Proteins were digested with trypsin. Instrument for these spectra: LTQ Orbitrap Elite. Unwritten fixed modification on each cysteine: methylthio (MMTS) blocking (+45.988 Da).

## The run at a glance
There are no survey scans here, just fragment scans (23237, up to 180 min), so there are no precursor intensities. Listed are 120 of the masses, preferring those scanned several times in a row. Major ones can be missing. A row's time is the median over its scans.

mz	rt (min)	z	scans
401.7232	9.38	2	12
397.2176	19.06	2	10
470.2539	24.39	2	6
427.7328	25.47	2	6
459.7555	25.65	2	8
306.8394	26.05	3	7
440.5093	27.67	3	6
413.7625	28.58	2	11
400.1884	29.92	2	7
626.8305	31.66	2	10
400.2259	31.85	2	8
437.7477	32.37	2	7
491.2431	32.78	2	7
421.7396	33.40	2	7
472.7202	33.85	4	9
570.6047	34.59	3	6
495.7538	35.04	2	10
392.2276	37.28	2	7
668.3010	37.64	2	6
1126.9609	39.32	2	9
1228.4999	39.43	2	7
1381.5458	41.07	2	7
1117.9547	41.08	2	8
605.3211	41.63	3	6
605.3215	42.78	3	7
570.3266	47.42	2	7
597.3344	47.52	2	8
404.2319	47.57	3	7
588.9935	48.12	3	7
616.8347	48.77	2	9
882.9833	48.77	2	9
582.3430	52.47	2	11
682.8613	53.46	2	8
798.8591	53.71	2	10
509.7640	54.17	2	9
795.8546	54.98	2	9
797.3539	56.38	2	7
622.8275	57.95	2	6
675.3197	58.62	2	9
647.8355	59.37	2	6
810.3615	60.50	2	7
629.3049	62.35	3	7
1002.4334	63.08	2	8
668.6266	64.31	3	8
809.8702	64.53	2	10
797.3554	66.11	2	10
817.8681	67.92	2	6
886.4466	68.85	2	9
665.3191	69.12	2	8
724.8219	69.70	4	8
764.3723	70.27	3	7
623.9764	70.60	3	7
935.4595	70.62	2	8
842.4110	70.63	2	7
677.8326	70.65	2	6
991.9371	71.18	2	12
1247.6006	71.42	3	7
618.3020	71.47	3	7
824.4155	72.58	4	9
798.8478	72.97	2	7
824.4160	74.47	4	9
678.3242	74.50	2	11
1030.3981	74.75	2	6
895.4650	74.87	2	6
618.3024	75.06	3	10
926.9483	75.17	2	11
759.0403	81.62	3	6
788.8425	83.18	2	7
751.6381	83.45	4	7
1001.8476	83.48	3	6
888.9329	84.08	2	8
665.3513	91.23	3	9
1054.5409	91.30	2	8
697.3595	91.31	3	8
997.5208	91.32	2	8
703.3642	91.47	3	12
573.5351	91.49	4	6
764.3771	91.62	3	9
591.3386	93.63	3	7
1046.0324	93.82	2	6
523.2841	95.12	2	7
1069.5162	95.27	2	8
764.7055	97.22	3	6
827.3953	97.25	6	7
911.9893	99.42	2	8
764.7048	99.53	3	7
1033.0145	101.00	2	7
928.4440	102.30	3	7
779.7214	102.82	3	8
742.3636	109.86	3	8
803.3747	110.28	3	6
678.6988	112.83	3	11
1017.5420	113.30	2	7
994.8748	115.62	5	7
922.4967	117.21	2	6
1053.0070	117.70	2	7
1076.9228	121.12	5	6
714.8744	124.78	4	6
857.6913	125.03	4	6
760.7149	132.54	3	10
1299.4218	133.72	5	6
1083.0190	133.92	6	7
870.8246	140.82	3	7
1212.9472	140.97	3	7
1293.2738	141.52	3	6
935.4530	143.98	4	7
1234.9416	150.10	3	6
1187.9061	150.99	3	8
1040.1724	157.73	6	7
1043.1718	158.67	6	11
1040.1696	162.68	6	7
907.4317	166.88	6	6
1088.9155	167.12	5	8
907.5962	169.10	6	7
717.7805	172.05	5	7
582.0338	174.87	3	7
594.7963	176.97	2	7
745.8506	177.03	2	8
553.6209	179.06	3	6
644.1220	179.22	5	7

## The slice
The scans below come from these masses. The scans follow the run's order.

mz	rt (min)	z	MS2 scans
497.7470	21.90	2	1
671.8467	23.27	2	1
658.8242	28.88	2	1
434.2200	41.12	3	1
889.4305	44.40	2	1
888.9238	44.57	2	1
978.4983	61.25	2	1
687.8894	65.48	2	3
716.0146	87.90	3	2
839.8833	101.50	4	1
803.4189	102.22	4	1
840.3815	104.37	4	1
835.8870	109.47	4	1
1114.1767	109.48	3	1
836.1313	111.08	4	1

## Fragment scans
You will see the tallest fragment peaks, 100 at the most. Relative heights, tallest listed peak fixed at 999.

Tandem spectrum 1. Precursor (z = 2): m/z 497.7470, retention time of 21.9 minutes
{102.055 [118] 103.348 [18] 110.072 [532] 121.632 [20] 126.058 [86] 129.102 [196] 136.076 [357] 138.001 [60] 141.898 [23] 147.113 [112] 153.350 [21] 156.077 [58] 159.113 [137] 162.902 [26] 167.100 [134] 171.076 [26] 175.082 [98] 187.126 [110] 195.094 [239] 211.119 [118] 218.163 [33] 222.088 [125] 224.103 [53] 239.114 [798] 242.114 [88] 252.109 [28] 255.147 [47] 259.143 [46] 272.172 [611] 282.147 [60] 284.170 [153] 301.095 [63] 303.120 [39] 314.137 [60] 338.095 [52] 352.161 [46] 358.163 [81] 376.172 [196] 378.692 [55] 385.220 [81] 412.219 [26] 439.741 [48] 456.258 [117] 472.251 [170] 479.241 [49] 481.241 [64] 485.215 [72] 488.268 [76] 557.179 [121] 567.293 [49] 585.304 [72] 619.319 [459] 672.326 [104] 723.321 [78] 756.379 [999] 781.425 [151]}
Peptide call: THHFAEPR [near certain, 98%]
Annotation: 102.055 [Imm-E]; 110.072 [Imm-H]; 211.119 [a2+]; 239.114 [b2+]; 255.147 [y2-NH3+]; 272.172 [y2+]; 358.163 [b3-H2O+]; 376.172 [b3+]; 378.692 [y6++]; 472.251 [y4+]; 485.215 [int. HFAE]; 619.319 [y5+]; 723.321 [b6+]; 756.379 [y6+]

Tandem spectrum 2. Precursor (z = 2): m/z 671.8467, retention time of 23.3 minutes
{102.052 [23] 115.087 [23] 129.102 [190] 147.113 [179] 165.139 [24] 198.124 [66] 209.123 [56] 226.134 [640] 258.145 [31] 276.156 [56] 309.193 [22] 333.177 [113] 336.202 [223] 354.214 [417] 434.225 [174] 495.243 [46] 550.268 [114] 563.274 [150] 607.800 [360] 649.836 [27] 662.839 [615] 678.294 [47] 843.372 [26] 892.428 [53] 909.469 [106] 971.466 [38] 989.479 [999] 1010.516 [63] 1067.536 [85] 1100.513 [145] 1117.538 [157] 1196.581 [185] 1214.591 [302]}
Peptide call: KPQPITDETGEK [near certain, 99%]
Annotation: 129.102 [y1-H2O+]; 147.113 [y1+]; 258.145 [y2-H2O+]; 276.156 [y2+]; 333.177 [y3+]; 336.202 [b3-H2O+]; 354.214 [b3+]; 434.225 [y4+]; 495.243 [y9++]; 550.268 [y10-H2O++]; 607.800 [y11++]; 662.839 [parent-H2O++]; 678.294 [y6+]; 892.428 [y8+]; 909.469 [b8+]; 971.466 [y9-H2O+]; 989.479 [y9+]; 1010.516 [b9+]; 1067.536 [b10+]; 1100.513 [y10-NH3+]; 1117.538 [y10+]; 1196.581 [b11+]; 1214.591 [y11+]

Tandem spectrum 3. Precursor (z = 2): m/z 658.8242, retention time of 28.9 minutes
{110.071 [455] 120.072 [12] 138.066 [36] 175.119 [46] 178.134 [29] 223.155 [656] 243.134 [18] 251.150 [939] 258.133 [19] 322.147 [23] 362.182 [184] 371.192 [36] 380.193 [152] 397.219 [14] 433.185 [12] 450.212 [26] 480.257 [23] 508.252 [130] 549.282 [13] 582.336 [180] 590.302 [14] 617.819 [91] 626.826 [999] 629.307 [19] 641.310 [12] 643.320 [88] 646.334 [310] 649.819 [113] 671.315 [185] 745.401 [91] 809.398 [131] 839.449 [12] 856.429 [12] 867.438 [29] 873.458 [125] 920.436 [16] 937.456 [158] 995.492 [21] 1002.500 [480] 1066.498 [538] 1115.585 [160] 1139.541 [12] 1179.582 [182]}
Peptide call: HLEQYPVQM[Oxidation]R [near certain, 99%]
Annotation: 110.071 [Imm-H]; 175.119 [y1+]; 223.155 [a2+]; 243.134 [int. LE]; 251.150 [b2+]; 362.182 [b3-H2O+]; 371.192 [int. LEQ]; 380.193 [b3+]; 433.185 [y3-NH3+]; 450.212 [y3+]; 480.257 [a4+]; 508.252 [b4+]; 549.282 [y4+]; 582.336 [y5-CH4SO+]; 626.826 [parent-CH4SO++]; 629.307 [y5-NH3+]; 643.320 [a5+]; 646.334 [y5+]; 649.819 [parent-H2O++]; 671.315 [b5+]; 745.401 [y6-CH4SO+]; 809.398 [y6+]; 867.438 [b7+]; 873.458 [y7-CH4SO+]; 920.436 [y7-NH3+]; 937.456 [y7+]; 995.492 [b8+]; 1002.500 [y8-CH4SO+]; 1066.498 [y8+]; 1115.585 [y9-CH4SO+]; 1179.582 [y9+]

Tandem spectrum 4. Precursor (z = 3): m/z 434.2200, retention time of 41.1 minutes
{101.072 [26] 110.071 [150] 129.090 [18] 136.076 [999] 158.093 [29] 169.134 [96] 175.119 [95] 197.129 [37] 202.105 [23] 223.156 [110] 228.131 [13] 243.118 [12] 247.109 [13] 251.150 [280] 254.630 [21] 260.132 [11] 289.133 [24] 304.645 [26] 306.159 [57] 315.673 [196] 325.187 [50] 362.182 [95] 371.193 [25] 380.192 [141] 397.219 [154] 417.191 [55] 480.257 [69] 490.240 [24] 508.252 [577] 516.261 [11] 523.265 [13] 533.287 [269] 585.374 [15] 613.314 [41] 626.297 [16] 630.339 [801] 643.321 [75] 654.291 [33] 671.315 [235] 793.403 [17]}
Relative to scan 3, the neutral mass is about 16.00 Da lighter. Shared peaks include scan 3's b2+, b3+, b4+, b5+ and y1+. Shifted by that mass: scan 3's y4+ to 533.287, y5+ to 630.339, y6+ to 793.403.
Peptide call: HLEQYPVQMR [near certain, 99%]
Annotation: 101.072 [Imm-Q]; 110.071 [Imm-H]; 136.076 [Imm-Y]; 158.093 [y1-NH3+]; 169.134 [int. PV-CO]; 175.119 [y1+]; 197.129 [int. PV]; 223.156 [a2+]; 251.150 [b2+]; 254.630 [b4++]; 289.133 [y2-NH3+]; 306.159 [y2+]; 315.673 [y5++]; 325.187 [int. PVQ]; 362.182 [b3-H2O+]; 371.193 [int. LEQ]; 380.192 [b3+]; 417.191 [y3-NH3+]; 480.257 [a4+]; 490.240 [b4-H2O+]; 508.252 [b4+]; 516.261 [y4-NH3+]; 533.287 [y4+]; 613.314 [y5-NH3+]; 630.339 [y5+]; 643.321 [a5+]; 654.291 [b5-NH3+]; 671.315 [b5+]; 793.403 [y6+]

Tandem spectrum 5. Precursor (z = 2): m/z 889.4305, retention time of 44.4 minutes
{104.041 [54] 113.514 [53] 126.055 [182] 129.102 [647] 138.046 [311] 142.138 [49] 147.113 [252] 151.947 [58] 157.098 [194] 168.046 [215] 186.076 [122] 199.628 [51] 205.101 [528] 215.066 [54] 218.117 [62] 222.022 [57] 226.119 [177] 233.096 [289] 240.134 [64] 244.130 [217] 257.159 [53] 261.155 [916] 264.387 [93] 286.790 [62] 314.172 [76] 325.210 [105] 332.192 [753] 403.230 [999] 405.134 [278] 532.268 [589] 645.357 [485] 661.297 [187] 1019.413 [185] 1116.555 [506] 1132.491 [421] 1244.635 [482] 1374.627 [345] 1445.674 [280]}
Peptide call: TMGDQKDDQILEAANK as its M+1 isotope [near certain, 99%]
Annotation: 129.102 [y1-H2O+]; 147.113 [y1+]; 205.101 [a2+]; 233.096 [b2+]; 244.130 [y2-NH3+]; 257.159 [int. QK]; 261.155 [y2+]; 314.172 [int. LEA]; 332.192 [y3+]; 403.230 [y4+]; 532.268 [y5+]; 645.357 [y6+]; 661.297 [b6+]; 1019.413 [b9+]; 1116.555 [y10+]; 1132.491 [b10+]; 1244.635 [y11+]; 1374.627 [b12+]; 1445.674 [b13+]

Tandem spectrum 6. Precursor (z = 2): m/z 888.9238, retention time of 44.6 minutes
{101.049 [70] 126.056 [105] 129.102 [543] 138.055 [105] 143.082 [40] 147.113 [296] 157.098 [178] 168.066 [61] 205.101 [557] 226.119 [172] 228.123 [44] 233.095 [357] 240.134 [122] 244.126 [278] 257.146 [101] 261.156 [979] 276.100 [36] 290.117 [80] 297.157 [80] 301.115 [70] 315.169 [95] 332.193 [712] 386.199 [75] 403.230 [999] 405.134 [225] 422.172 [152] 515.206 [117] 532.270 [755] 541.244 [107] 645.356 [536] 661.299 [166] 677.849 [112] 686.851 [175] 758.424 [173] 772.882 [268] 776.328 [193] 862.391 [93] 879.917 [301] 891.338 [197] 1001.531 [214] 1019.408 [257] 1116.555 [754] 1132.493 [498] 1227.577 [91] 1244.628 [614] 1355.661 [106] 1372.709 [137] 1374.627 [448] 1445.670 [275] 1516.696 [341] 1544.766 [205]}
Peptide call: TMGDQKDDQILEAANK [near certain, 99%]
Annotation: 129.102 [y1-H2O+]; 143.082 [int. AA]; 147.113 [y1+]; 205.101 [a2+]; 233.095 [b2+]; 244.126 [y2-NH3+]; 261.156 [y2+]; 290.117 [b3+]; 301.115 [int. GDQ]; 315.169 [y3-NH3+]; 332.193 [y3+]; 386.199 [y4-NH3+]; 403.230 [y4+]; 532.270 [y5+]; 645.356 [y6+]; 661.299 [b6+]; 677.849 [y12-H2O++]; 686.851 [y12++]; 772.882 [y14++]; 776.328 [b7+]; 879.917 [parent-H2O++]; 1001.531 [y9+]; 1019.408 [b9+]; 1116.555 [y10+]; 1132.493 [b10+]; 1227.577 [b11-H2O+]; 1372.709 [y12+]; 1374.627 [b12+]; 1445.670 [b13+]; 1516.696 [b14+]; 1544.766 [y14+]

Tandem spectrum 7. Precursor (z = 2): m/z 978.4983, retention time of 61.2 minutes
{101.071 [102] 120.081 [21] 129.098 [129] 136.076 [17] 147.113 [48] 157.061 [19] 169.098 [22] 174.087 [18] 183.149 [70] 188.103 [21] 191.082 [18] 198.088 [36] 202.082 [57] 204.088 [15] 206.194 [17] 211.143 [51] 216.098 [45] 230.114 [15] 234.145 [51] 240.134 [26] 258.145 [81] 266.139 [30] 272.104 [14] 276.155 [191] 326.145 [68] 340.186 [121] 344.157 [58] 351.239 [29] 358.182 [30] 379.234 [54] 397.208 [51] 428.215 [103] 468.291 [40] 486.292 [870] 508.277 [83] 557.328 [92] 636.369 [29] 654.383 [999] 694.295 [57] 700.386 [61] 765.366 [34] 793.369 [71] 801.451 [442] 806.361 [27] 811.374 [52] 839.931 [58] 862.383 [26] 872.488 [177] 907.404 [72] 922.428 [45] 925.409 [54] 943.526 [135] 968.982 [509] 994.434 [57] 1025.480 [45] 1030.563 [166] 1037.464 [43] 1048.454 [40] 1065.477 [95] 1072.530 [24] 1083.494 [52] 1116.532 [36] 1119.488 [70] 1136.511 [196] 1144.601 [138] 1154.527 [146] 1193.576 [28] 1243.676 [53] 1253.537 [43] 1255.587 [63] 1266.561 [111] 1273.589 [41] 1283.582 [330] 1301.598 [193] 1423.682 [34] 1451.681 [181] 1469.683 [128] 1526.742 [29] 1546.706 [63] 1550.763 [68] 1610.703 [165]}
Peptide call: EFKCRVNSAAFPAPIEK as its M+3 isotope [near certain, 99%]
Annotation: 120.081 [Imm-F]; 147.113 [y1+]; 169.098 [int. PA]; 174.087 [int. NS-CO]; 183.149 [int. PI-CO]; 202.082 [int. NS]; 211.143 [int. PI]; 230.114 [int. SAA]; 258.145 [y2-H2O+]; 276.155 [y2+]; 340.186 [int. PIE]; 344.157 [int. NSAA]; 379.234 [int. PAPI]; 486.292 [y4+]; 508.277 [int. PAPIE]; 557.328 [y5+]; 636.369 [y6-H2O+]; 654.383 [y6+]; 700.386 [y13++]; 801.451 [y7+]; 872.488 [y8+]; 943.526 [y9+]; 1030.563 [y10+]; 1144.601 [y11+]; 1243.676 [y12+]

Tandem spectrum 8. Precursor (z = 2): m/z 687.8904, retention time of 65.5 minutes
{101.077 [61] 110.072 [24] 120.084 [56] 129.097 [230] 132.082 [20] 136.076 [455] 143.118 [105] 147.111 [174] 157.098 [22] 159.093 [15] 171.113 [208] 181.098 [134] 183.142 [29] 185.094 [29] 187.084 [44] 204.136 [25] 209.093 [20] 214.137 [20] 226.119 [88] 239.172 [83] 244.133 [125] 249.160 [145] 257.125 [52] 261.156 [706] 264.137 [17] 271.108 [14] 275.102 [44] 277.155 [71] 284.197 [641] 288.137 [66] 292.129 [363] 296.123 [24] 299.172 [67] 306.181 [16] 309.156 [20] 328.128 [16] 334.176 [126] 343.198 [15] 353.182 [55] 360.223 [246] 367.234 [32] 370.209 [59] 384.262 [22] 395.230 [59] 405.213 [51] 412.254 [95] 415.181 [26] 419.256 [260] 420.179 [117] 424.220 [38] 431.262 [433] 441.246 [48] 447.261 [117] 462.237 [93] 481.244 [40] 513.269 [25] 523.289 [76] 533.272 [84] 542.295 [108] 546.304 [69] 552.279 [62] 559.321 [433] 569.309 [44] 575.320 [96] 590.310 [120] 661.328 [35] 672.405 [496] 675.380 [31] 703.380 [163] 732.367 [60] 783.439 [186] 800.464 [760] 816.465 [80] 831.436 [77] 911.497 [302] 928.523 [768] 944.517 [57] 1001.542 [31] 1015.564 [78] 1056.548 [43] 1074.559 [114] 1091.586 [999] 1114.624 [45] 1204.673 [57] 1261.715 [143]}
Peptide call: LGIYQQIQAVNK [near certain, 99%]
Annotation: 136.076 [Imm-Y]; 143.118 [a2+]; 147.111 [y1+]; 171.113 [b2+]; 249.160 [int. IY-CO]; 257.125 [int. QQ]; 261.156 [y2+]; 264.137 [int. YQ-CO]; 277.155 [int. IY]; 284.197 [b3+]; 292.129 [int. YQ]; 299.172 [int. QAV]; 334.176 [int. GIY]; 343.198 [y3-NH3+]; 360.223 [y3+]; 370.209 [int. QQI]; 405.213 [int. IYQ]; 412.254 [int. IQAV]; 431.262 [y4+]; 441.246 [int. QIQA]; 447.261 [b4+]; 462.237 [int. GIYQ]; 533.272 [int. IYQQ]; 542.295 [y5-NH3+]; 559.321 [y5+]; 575.320 [b5+]; 672.405 [y6+]; 675.380 [a6+]; 703.380 [b6+]; 783.439 [y7-NH3+]; 800.464 [y7+]; 816.465 [b7+]; 911.497 [y8-NH3+]; 928.523 [y8+]; 944.517 [b8+]; 1015.564 [b9+]; 1074.559 [y9-NH3+]; 1091.586 [y9+]; 1114.624 [b10+]; 1204.673 [y10+]

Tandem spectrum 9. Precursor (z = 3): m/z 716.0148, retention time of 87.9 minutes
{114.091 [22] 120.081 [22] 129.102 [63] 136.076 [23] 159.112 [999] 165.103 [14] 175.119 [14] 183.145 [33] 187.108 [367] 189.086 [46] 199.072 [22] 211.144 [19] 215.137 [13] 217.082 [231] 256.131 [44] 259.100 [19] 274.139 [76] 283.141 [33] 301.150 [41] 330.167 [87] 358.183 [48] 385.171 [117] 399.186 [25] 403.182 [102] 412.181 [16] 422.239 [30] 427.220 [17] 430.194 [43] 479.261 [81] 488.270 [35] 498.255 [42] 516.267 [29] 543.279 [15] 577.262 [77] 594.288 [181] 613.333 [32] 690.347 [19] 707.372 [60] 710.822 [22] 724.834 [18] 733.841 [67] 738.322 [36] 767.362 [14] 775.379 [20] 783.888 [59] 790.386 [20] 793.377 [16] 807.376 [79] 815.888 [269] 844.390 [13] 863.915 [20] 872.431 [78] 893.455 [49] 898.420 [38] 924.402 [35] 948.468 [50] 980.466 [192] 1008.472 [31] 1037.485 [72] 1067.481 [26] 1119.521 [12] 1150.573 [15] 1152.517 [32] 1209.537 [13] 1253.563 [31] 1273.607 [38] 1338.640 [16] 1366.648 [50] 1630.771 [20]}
Peptide call: SVSELPIM[Oxidation]HQDWLNGKEF [very likely, 95%]
Annotation: 120.081 [Imm-F]; 159.112 [a2+]; 187.108 [b2+]; 189.086 [int. SE-CO]; 199.072 [int. SE-H2O]; 211.144 [int. LP]; 217.082 [int. SE]; 256.131 [b3-H2O+]; 274.139 [b3+]; 330.167 [int. SEL]; 385.171 [b4-H2O+]; 403.182 [b4+]; 427.220 [int. SELP]; 488.270 [a5+]; 498.255 [b5-H2O+]; 516.267 [b5+]; 577.262 [y5-NH3+]; 594.288 [y5+]; 690.347 [y6-NH3+]; 707.372 [y6+]; 710.822 [y11++]; 738.322 [int. PIM[Oxidation]HQD]; 767.362 [y12++]; 783.888 [y13-CH4SO++]; 807.376 [y13-NH3++]; 815.888 [y13++]; 863.915 [y14-NH3++]; 872.431 [y14++]; 893.455 [y7+]; 948.468 [y16-CH4SO++]; 980.466 [y16++]; 1008.472 [y8+]; 1119.521 [y9-NH3+]; 1273.607 [y10+]; 1630.771 [y13+]

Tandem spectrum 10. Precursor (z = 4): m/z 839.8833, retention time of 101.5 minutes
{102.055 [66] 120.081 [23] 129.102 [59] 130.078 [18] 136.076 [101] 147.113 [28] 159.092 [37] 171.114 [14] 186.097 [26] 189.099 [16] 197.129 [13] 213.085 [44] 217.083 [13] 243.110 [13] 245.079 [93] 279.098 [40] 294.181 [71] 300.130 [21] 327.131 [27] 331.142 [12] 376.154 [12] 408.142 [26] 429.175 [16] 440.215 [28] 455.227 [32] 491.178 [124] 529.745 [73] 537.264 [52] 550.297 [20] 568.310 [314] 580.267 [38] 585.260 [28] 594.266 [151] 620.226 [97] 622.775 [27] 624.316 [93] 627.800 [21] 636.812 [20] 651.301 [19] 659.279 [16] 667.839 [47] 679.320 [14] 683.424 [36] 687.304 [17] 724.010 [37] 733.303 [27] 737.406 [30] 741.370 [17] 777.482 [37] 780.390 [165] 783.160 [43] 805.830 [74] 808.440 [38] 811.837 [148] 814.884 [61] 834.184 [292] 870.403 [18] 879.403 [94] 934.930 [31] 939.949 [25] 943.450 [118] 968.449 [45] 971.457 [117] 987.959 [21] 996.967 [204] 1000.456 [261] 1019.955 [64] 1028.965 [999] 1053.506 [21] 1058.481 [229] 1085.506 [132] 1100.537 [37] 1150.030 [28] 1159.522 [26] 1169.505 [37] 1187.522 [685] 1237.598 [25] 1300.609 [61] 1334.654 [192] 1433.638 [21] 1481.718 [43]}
Peptide call: KPNDIPDYDEIGGGQEM[Oxidation]FPHEYAISGWFK [toss-up, 50%]; else KPNDLPDYDEIGGGQEM[Oxidation]FPHEYAISGWFK [toss-up, 50%]
Mass alone cannot separate the I and L versions.
Annotation (first sequence): 102.055 [Imm-E]; 120.081 [Imm-F]; 129.102 [y1-H2O+]; 136.076 [Imm-Y]; 147.113 [y1+]; 159.092 [Imm-W]; 171.114 [int. IG]; 217.083 [int. DE-CO]; 243.110 [int. GGQ]; 245.079 [int. DE]; 279.098 [int. DY]; 294.181 [y2+]; 300.130 [int. GGGQ]; 327.131 [int. PND]; 331.142 [int. SGW]; 376.154 [int. PDY]; 408.142 [int. YDE]; 440.215 [int. PNDI]; 455.227 [b4+]; 491.178 [int. PDYD]; 529.745 [b9++]; 537.264 [int. PNDIP]; 550.297 [b5-H2O+]; 568.310 [b5+]; 585.260 [b10-H2O++]; 594.266 [b10++]; 624.316 [y5+]; 667.839 [y11++]; 679.320 [b12++]; 724.010 [y19+++]; 733.303 [int. PDYDEI]; 737.406 [y6+]; 741.370 [y12++]; 780.390 [b7+]; 808.440 [y7+]; 814.884 [y13++]; 870.403 [y14-H2O++]; 879.403 [y14++]; 934.930 [y15-NH3++]; 943.450 [b8+]; 996.967 [y18-CH4SO++]; 1000.456 [y17++]; 1019.955 [y18-H2O++]; 1028.965 [y18++]; 1053.506 [y19-CH4SO++]; 1058.481 [b9+]; 1085.506 [y19++]; 1100.537 [y9+]; 1150.030 [y20++]; 1159.522 [a10+]; 1169.505 [b10-H2O+]; 1187.522 [b10+]; 1237.598 [y10+]; 1300.609 [b11+]; 1334.654 [y11+]; 1481.718 [y12+]

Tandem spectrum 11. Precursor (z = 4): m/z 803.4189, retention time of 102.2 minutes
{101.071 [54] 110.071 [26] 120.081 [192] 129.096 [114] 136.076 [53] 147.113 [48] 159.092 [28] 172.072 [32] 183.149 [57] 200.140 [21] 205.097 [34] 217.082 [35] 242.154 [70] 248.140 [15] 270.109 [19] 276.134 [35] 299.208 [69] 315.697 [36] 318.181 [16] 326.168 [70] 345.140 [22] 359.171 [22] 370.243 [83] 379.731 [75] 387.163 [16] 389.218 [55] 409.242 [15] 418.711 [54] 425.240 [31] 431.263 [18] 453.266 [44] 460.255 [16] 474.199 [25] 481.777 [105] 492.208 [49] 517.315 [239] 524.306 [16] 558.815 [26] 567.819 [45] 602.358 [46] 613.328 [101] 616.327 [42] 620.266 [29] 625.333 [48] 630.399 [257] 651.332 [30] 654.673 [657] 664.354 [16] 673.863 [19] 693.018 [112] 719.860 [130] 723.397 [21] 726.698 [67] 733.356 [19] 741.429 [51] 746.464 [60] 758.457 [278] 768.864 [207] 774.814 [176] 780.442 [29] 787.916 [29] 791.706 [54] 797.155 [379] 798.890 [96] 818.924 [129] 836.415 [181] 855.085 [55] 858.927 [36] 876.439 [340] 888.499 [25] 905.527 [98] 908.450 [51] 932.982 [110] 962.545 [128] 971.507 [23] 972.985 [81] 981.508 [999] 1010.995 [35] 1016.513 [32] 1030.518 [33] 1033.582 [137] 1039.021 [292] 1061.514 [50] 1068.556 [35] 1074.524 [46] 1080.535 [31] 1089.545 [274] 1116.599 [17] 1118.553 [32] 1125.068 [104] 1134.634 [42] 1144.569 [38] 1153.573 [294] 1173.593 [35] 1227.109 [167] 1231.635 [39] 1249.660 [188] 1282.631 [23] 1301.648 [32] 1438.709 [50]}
Peptide call: KAVAFIQFGATDPIDVVHQVTHPDNTYVK [near certain, 99%]
Annotation: 101.071 [Imm-Q]; 110.071 [Imm-H]; 120.081 [Imm-F]; 136.076 [Imm-Y]; 147.113 [y1+]; 200.140 [b2+]; 205.097 [int. FG]; 217.082 [int. TD]; 248.140 [int. QF-CO]; 276.134 [int. QF]; 299.208 [b3+]; 318.181 [int. VAF]; 326.168 [int. DPI]; 345.140 [int. GATD]; 370.243 [b4+]; 379.731 [b7++]; 389.218 [int. FIQ]; 409.242 [y3+]; 418.711 [y7++]; 425.240 [int. PIDV]; 431.263 [int. VAFI]; 453.266 [b8++]; 460.255 [int. AFIQ]; 481.777 [b9++]; 517.315 [b5+]; 524.306 [int. PIDVV]; 558.815 [b11-H2O++]; 567.819 [b11++]; 616.327 [b12-H2O++]; 625.333 [b12++]; 630.399 [b6+]; 651.332 [y11++]; 654.673 [y17+++]; 673.863 [b13++]; 693.018 [y18+++]; 719.860 [y12++]; 726.698 [y19+++]; 741.429 [b7-NH3+]; 758.457 [b7+]; 787.916 [b15++]; 818.924 [y14++]; 836.415 [y7+]; 876.439 [y15++]; 888.499 [b8-NH3+]; 905.527 [b8+]; 932.982 [y16++]; 962.545 [b9+]; 972.985 [y17-NH3++]; 981.508 [y17++]; 1030.518 [y18-NH3++]; 1033.582 [b10+]; 1039.021 [y18++]; 1074.524 [y9+]; 1080.535 [y19-H2O++]; 1089.545 [y19++]; 1125.068 [y20++]; 1134.634 [b11+]; 1144.569 [y21-H2O++]; 1153.573 [y21++]; 1173.593 [y10+]; 1227.109 [y22++]; 1249.660 [b12+]; 1282.631 [y23-NH3++]; 1301.648 [y11+]; 1438.709 [y12+]

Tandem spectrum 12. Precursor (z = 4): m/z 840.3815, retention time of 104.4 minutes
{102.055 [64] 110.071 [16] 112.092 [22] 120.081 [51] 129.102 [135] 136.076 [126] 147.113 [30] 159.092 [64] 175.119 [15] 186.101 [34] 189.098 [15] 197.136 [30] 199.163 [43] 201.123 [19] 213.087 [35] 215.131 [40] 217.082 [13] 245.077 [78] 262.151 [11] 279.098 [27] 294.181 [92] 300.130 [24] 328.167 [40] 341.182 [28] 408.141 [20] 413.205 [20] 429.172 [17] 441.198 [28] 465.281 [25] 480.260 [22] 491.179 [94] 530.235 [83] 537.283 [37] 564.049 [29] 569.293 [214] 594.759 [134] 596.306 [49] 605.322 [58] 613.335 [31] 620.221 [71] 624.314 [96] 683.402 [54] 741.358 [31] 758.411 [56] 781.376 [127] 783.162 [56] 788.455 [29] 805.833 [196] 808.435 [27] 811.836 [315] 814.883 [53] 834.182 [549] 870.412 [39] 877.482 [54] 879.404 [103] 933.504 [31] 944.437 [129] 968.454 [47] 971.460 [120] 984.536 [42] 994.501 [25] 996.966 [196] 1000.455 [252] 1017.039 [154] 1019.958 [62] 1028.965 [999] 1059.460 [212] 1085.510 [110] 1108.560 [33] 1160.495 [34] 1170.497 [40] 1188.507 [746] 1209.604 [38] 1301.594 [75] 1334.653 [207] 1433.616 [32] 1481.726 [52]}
Peptide call: KPN[Deamidated]DIPDYDEIGGGQEM[Oxidation]FPHEYAISGWFK as its M+1 isotope [very likely, 90%]
Annotation: 102.055 [Imm-E]; 110.071 [Imm-H]; 120.081 [Imm-F]; 129.102 [y1-H2O+]; 136.076 [Imm-Y]; 147.113 [y1+]; 159.092 [Imm-W]; 201.123 [int. IS]; 213.087 [int. PN[Deamidated]]; 217.082 [int. DE-CO]; 245.077 [int. DE]; 279.098 [int. DY]; 294.181 [y2+]; 300.130 [int. GGGQ]; 341.182 [b3+]; 408.141 [int. YDE]; 413.205 [y10+++]; 441.198 [int. PN[Deamidated]DI]; 480.260 [y3+]; 491.179 [int. PDYD]; 530.235 [b9++]; 537.283 [y4+]; 569.293 [b5+]; 594.759 [b10++]; 620.221 [int. PDYDE]; 624.314 [y5+]; 741.358 [y12++]; 781.376 [b7+]; 808.435 [y7+]; 814.883 [y13++]; 879.404 [y14++]; 944.437 [b8+]; 968.454 [y17-CH4SO++]; 996.966 [y18-CH4SO++]; 1000.455 [y17++]; 1019.958 [y18-H2O++]; 1028.965 [y18++]; 1059.460 [b9+]; 1085.510 [y19++]; 1170.497 [b10-H2O+]; 1188.507 [b10+]; 1301.594 [b11+]; 1334.653 [y11+]; 1481.726 [y12+]

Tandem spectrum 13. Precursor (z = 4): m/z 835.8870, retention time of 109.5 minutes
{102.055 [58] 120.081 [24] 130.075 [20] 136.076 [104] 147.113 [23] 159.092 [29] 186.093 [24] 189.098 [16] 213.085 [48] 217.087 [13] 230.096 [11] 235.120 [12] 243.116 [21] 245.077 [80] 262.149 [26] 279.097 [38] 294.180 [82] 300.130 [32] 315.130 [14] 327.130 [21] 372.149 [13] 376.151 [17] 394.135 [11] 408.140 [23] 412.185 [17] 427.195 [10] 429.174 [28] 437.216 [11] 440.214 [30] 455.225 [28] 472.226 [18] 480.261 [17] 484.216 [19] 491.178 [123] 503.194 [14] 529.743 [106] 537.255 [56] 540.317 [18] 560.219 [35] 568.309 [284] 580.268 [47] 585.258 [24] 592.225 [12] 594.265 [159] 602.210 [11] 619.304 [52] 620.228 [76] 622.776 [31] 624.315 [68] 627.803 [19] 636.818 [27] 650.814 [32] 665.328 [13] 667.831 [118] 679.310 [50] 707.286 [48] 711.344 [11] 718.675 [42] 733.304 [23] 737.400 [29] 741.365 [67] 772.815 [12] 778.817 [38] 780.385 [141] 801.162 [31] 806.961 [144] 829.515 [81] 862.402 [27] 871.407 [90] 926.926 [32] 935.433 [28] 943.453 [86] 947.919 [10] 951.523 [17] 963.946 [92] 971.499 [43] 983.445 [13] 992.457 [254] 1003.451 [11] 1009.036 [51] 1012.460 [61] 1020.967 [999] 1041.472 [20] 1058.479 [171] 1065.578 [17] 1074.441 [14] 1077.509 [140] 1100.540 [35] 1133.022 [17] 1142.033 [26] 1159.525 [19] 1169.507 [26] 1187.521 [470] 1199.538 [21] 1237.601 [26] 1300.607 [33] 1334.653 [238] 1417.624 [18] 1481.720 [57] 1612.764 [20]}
Peptide call: KPNDIPDYDEIGGGQEMFPHEYAISGWFK [toss-up, 50%]; else KPNDLPDYDEIGGGQEMFPHEYAISGWFK [toss-up, 50%]
Mass alone cannot separate the I and L versions.
Annotation (first sequence): 102.055 [Imm-E]; 120.081 [Imm-F]; 136.076 [Imm-Y]; 147.113 [y1+]; 159.092 [Imm-W]; 213.085 [int. PD]; 235.120 [int. PH]; 245.077 [int. DE]; 279.097 [int. DY]; 294.180 [y2+]; 300.130 [int. GGGQ]; 315.130 [int. GQE]; 327.130 [int. PND]; 372.149 [int. GGQE]; 376.151 [int. PDY]; 408.140 [int. YDE]; 437.216 [b4-H2O+]; 440.214 [int. PNDI]; 455.225 [b4+]; 472.226 [b8++]; 480.261 [y3+]; 491.178 [int. PDYD]; 529.743 [b9++]; 540.317 [a5+]; 568.309 [b5+]; 585.258 [b10-H2O++]; 594.265 [b10++]; 619.304 [y10++]; 624.315 [y5+]; 667.831 [y11++]; 711.344 [int. PHEYAI]; 718.675 [y19+++]; 733.304 [int. PDYDEI]; 737.400 [y6+]; 741.365 [y12++]; 780.385 [b7+]; 862.402 [y14-H2O++]; 871.407 [y14++]; 926.926 [y15-NH3++]; 935.433 [y15++]; 943.453 [b8+]; 963.946 [y16++]; 971.499 [y8+]; 983.445 [y17-H2O++]; 992.457 [y17++]; 1012.460 [y18-NH3++]; 1020.967 [y18++]; 1058.479 [b9+]; 1077.509 [y19++]; 1100.540 [y9+]; 1133.022 [y20-H2O++]; 1142.033 [y20++]; 1159.525 [a10+]; 1169.507 [b10-H2O+]; 1187.521 [b10+]; 1199.538 [y21++]; 1237.601 [y10+]; 1300.607 [b11+]; 1334.653 [y11+]; 1481.720 [y12+]; 1612.764 [y13+]

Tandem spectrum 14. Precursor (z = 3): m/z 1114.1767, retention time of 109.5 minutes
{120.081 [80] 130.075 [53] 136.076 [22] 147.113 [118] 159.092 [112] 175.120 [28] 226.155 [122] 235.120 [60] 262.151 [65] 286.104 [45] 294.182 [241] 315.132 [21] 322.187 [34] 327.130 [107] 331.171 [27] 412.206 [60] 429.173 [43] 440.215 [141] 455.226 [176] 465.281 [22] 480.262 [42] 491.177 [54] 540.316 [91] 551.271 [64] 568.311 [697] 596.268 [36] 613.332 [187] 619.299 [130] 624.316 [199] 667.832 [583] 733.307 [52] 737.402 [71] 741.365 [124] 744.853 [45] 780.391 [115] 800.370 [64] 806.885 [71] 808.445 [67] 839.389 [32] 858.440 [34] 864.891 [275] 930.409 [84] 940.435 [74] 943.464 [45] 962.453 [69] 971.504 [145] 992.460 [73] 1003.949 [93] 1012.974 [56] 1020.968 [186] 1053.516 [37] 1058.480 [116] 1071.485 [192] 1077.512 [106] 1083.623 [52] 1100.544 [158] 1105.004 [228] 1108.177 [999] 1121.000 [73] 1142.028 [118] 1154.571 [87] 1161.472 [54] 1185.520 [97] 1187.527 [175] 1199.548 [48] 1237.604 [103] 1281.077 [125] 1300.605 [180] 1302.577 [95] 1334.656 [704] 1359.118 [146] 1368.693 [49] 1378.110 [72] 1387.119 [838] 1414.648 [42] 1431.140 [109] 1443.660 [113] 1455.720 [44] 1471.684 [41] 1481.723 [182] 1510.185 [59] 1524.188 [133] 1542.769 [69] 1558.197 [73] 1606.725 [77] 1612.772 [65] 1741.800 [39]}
Peptide call: KPNDIPDYDEIGGGQEMFPHEYAISGWFK [toss-up, 50%]; else KPNDLPDYDEIGGGQEMFPHEYAISGWFK [toss-up, 50%]
Mass alone cannot separate the I and L versions.
Annotation (first sequence): 120.081 [Imm-F]; 136.076 [Imm-Y]; 147.113 [y1+]; 159.092 [Imm-W]; 226.155 [b2+]; 235.120 [int. PH]; 294.182 [y2+]; 315.132 [int. GQE]; 322.187 [b3-H2O+]; 327.130 [int. PND]; 440.215 [int. PNDI]; 455.226 [b4+]; 480.262 [y3+]; 491.177 [int. PDYD]; 540.316 [a5+]; 568.311 [b5+]; 624.316 [y5+]; 667.832 [y11++]; 733.307 [int. PDYDEI]; 737.402 [y6+]; 741.365 [y12++]; 780.391 [b7+]; 800.370 [b15++]; 806.885 [y13++]; 808.445 [y7+]; 864.891 [b16++]; 930.409 [b17++]; 971.504 [y8+]; 992.460 [y17++]; 1003.949 [b18++]; 1020.968 [y18++]; 1058.480 [b9+]; 1071.485 [y28+++]; 1077.512 [y19++]; 1100.544 [y9+]; 1108.177 [parent-H2O+++]; 1121.000 [b20++]; 1142.028 [y20++]; 1185.520 [b21++]; 1187.527 [b10+]; 1199.548 [y21++]; 1237.604 [y10+]; 1281.077 [y22++]; 1300.605 [b11+]; 1302.577 [b23++]; 1334.656 [y11+]; 1359.118 [b24++]; 1378.110 [y24-H2O++]; 1387.119 [y24++]; 1414.648 [b13+]; 1431.140 [b26++]; 1443.660 [y25++]; 1471.684 [b14+]; 1481.723 [y12+]; 1524.188 [b27++]; 1558.197 [y27++]; 1606.725 [y28++]; 1612.772 [y13+]; 1741.800 [y14+]

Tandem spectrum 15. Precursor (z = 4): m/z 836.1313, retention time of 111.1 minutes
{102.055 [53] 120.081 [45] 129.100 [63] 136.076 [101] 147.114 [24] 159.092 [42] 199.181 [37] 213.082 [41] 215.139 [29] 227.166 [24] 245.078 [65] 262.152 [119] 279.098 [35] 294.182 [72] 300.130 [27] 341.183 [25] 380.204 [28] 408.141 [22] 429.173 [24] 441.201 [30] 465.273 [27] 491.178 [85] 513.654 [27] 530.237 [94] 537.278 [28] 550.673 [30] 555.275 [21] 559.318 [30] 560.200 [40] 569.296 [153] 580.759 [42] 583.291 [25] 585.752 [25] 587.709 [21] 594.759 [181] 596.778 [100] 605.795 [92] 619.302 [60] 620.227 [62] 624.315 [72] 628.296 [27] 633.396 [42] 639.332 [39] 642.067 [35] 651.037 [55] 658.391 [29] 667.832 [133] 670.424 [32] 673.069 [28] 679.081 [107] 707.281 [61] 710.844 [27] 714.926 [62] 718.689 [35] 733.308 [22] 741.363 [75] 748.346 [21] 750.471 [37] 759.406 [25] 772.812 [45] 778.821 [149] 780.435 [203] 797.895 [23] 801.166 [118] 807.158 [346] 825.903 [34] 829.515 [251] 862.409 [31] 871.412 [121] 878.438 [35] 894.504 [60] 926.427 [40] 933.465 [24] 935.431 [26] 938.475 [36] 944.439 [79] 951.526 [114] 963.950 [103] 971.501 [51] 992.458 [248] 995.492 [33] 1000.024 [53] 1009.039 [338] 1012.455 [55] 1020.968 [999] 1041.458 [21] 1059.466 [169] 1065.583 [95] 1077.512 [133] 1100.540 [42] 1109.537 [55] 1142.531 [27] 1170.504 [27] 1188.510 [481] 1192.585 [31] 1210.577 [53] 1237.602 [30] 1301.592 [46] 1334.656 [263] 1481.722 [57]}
Peptide call: KPN[Deamidated]DIPDYDEIGGGQEMFPHEYAISGWFK [toss-up, 50%]; else KPN[Deamidated]DLPDYDEIGGGQEMFPHEYAISGWFK [toss-up, 50%]
Mass alone cannot separate the I and L versions.
Annotation (first sequence): 102.055 [Imm-E]; 120.081 [Imm-F]; 136.076 [Imm-Y]; 147.114 [y1+]; 159.092 [Imm-W]; 245.078 [int. DE]; 279.098 [int. DY]; 294.182 [y2+]; 300.130 [int. GGGQ]; 341.183 [b3+]; 408.141 [int. YDE]; 441.201 [int. PN[Deamidated]DI]; 491.178 [int. PDYD]; 530.237 [b9++]; 537.278 [y4+]; 569.296 [b5+]; 585.752 [b10-H2O++]; 594.759 [b10++]; 619.302 [y10++]; 624.315 [y5+]; 667.832 [y11++]; 733.308 [int. PDYDEI]; 741.363 [y12++]; 862.409 [y14-H2O++]; 871.412 [y14++]; 926.427 [b8-H2O+]; 935.431 [y15++]; 944.439 [b8+]; 963.950 [y16++]; 971.501 [y8+]; 992.458 [y17++]; 1012.455 [y18-NH3++]; 1020.968 [y18++]; 1041.458 [b9-H2O+]; 1059.466 [b9+]; 1077.512 [y19++]; 1100.540 [y9+]; 1170.504 [b10-H2O+]; 1188.510 [b10+]; 1237.602 [y10+]; 1301.592 [b11+]; 1334.656 [y11+]; 1481.722 [y12+]

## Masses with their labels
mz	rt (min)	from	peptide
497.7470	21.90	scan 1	THHFAEPR
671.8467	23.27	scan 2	KPQPITDETGEK
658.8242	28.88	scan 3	HLEQYPVQM[Oxidation]R
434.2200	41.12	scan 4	HLEQYPVQMR
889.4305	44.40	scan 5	TMGDQKDDQILEAANK as its M+1 isotope
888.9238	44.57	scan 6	TMGDQKDDQILEAANK
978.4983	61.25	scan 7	EFKCRVNSAAFPAPIEK as its M+3 isotope
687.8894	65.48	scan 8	LGIYQQIQAVNK
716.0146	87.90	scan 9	SVSELPIM[Oxidation]HQDWLNGKEF
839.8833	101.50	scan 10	KPNDIPDYDEIGGGQEM[Oxidation]FPHEYAISGWFK (I or L uncertain)
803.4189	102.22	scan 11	KAVAFIQFGATDPIDVVHQVTHPDNTYVK
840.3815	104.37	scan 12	KPN[Deamidated]DIPDYDEIGGGQEM[Oxidation]FPHEYAISGWFK as its M+1 isotope
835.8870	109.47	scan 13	KPNDIPDYDEIGGGQEMFPHEYAISGWFK (I or L uncertain)
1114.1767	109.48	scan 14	KPNDIPDYDEIGGGQEMFPHEYAISGWFK (I or L uncertain)
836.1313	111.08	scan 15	KPN[Deamidated]DIPDYDEIGGGQEMFPHEYAISGWFK (I or L uncertain)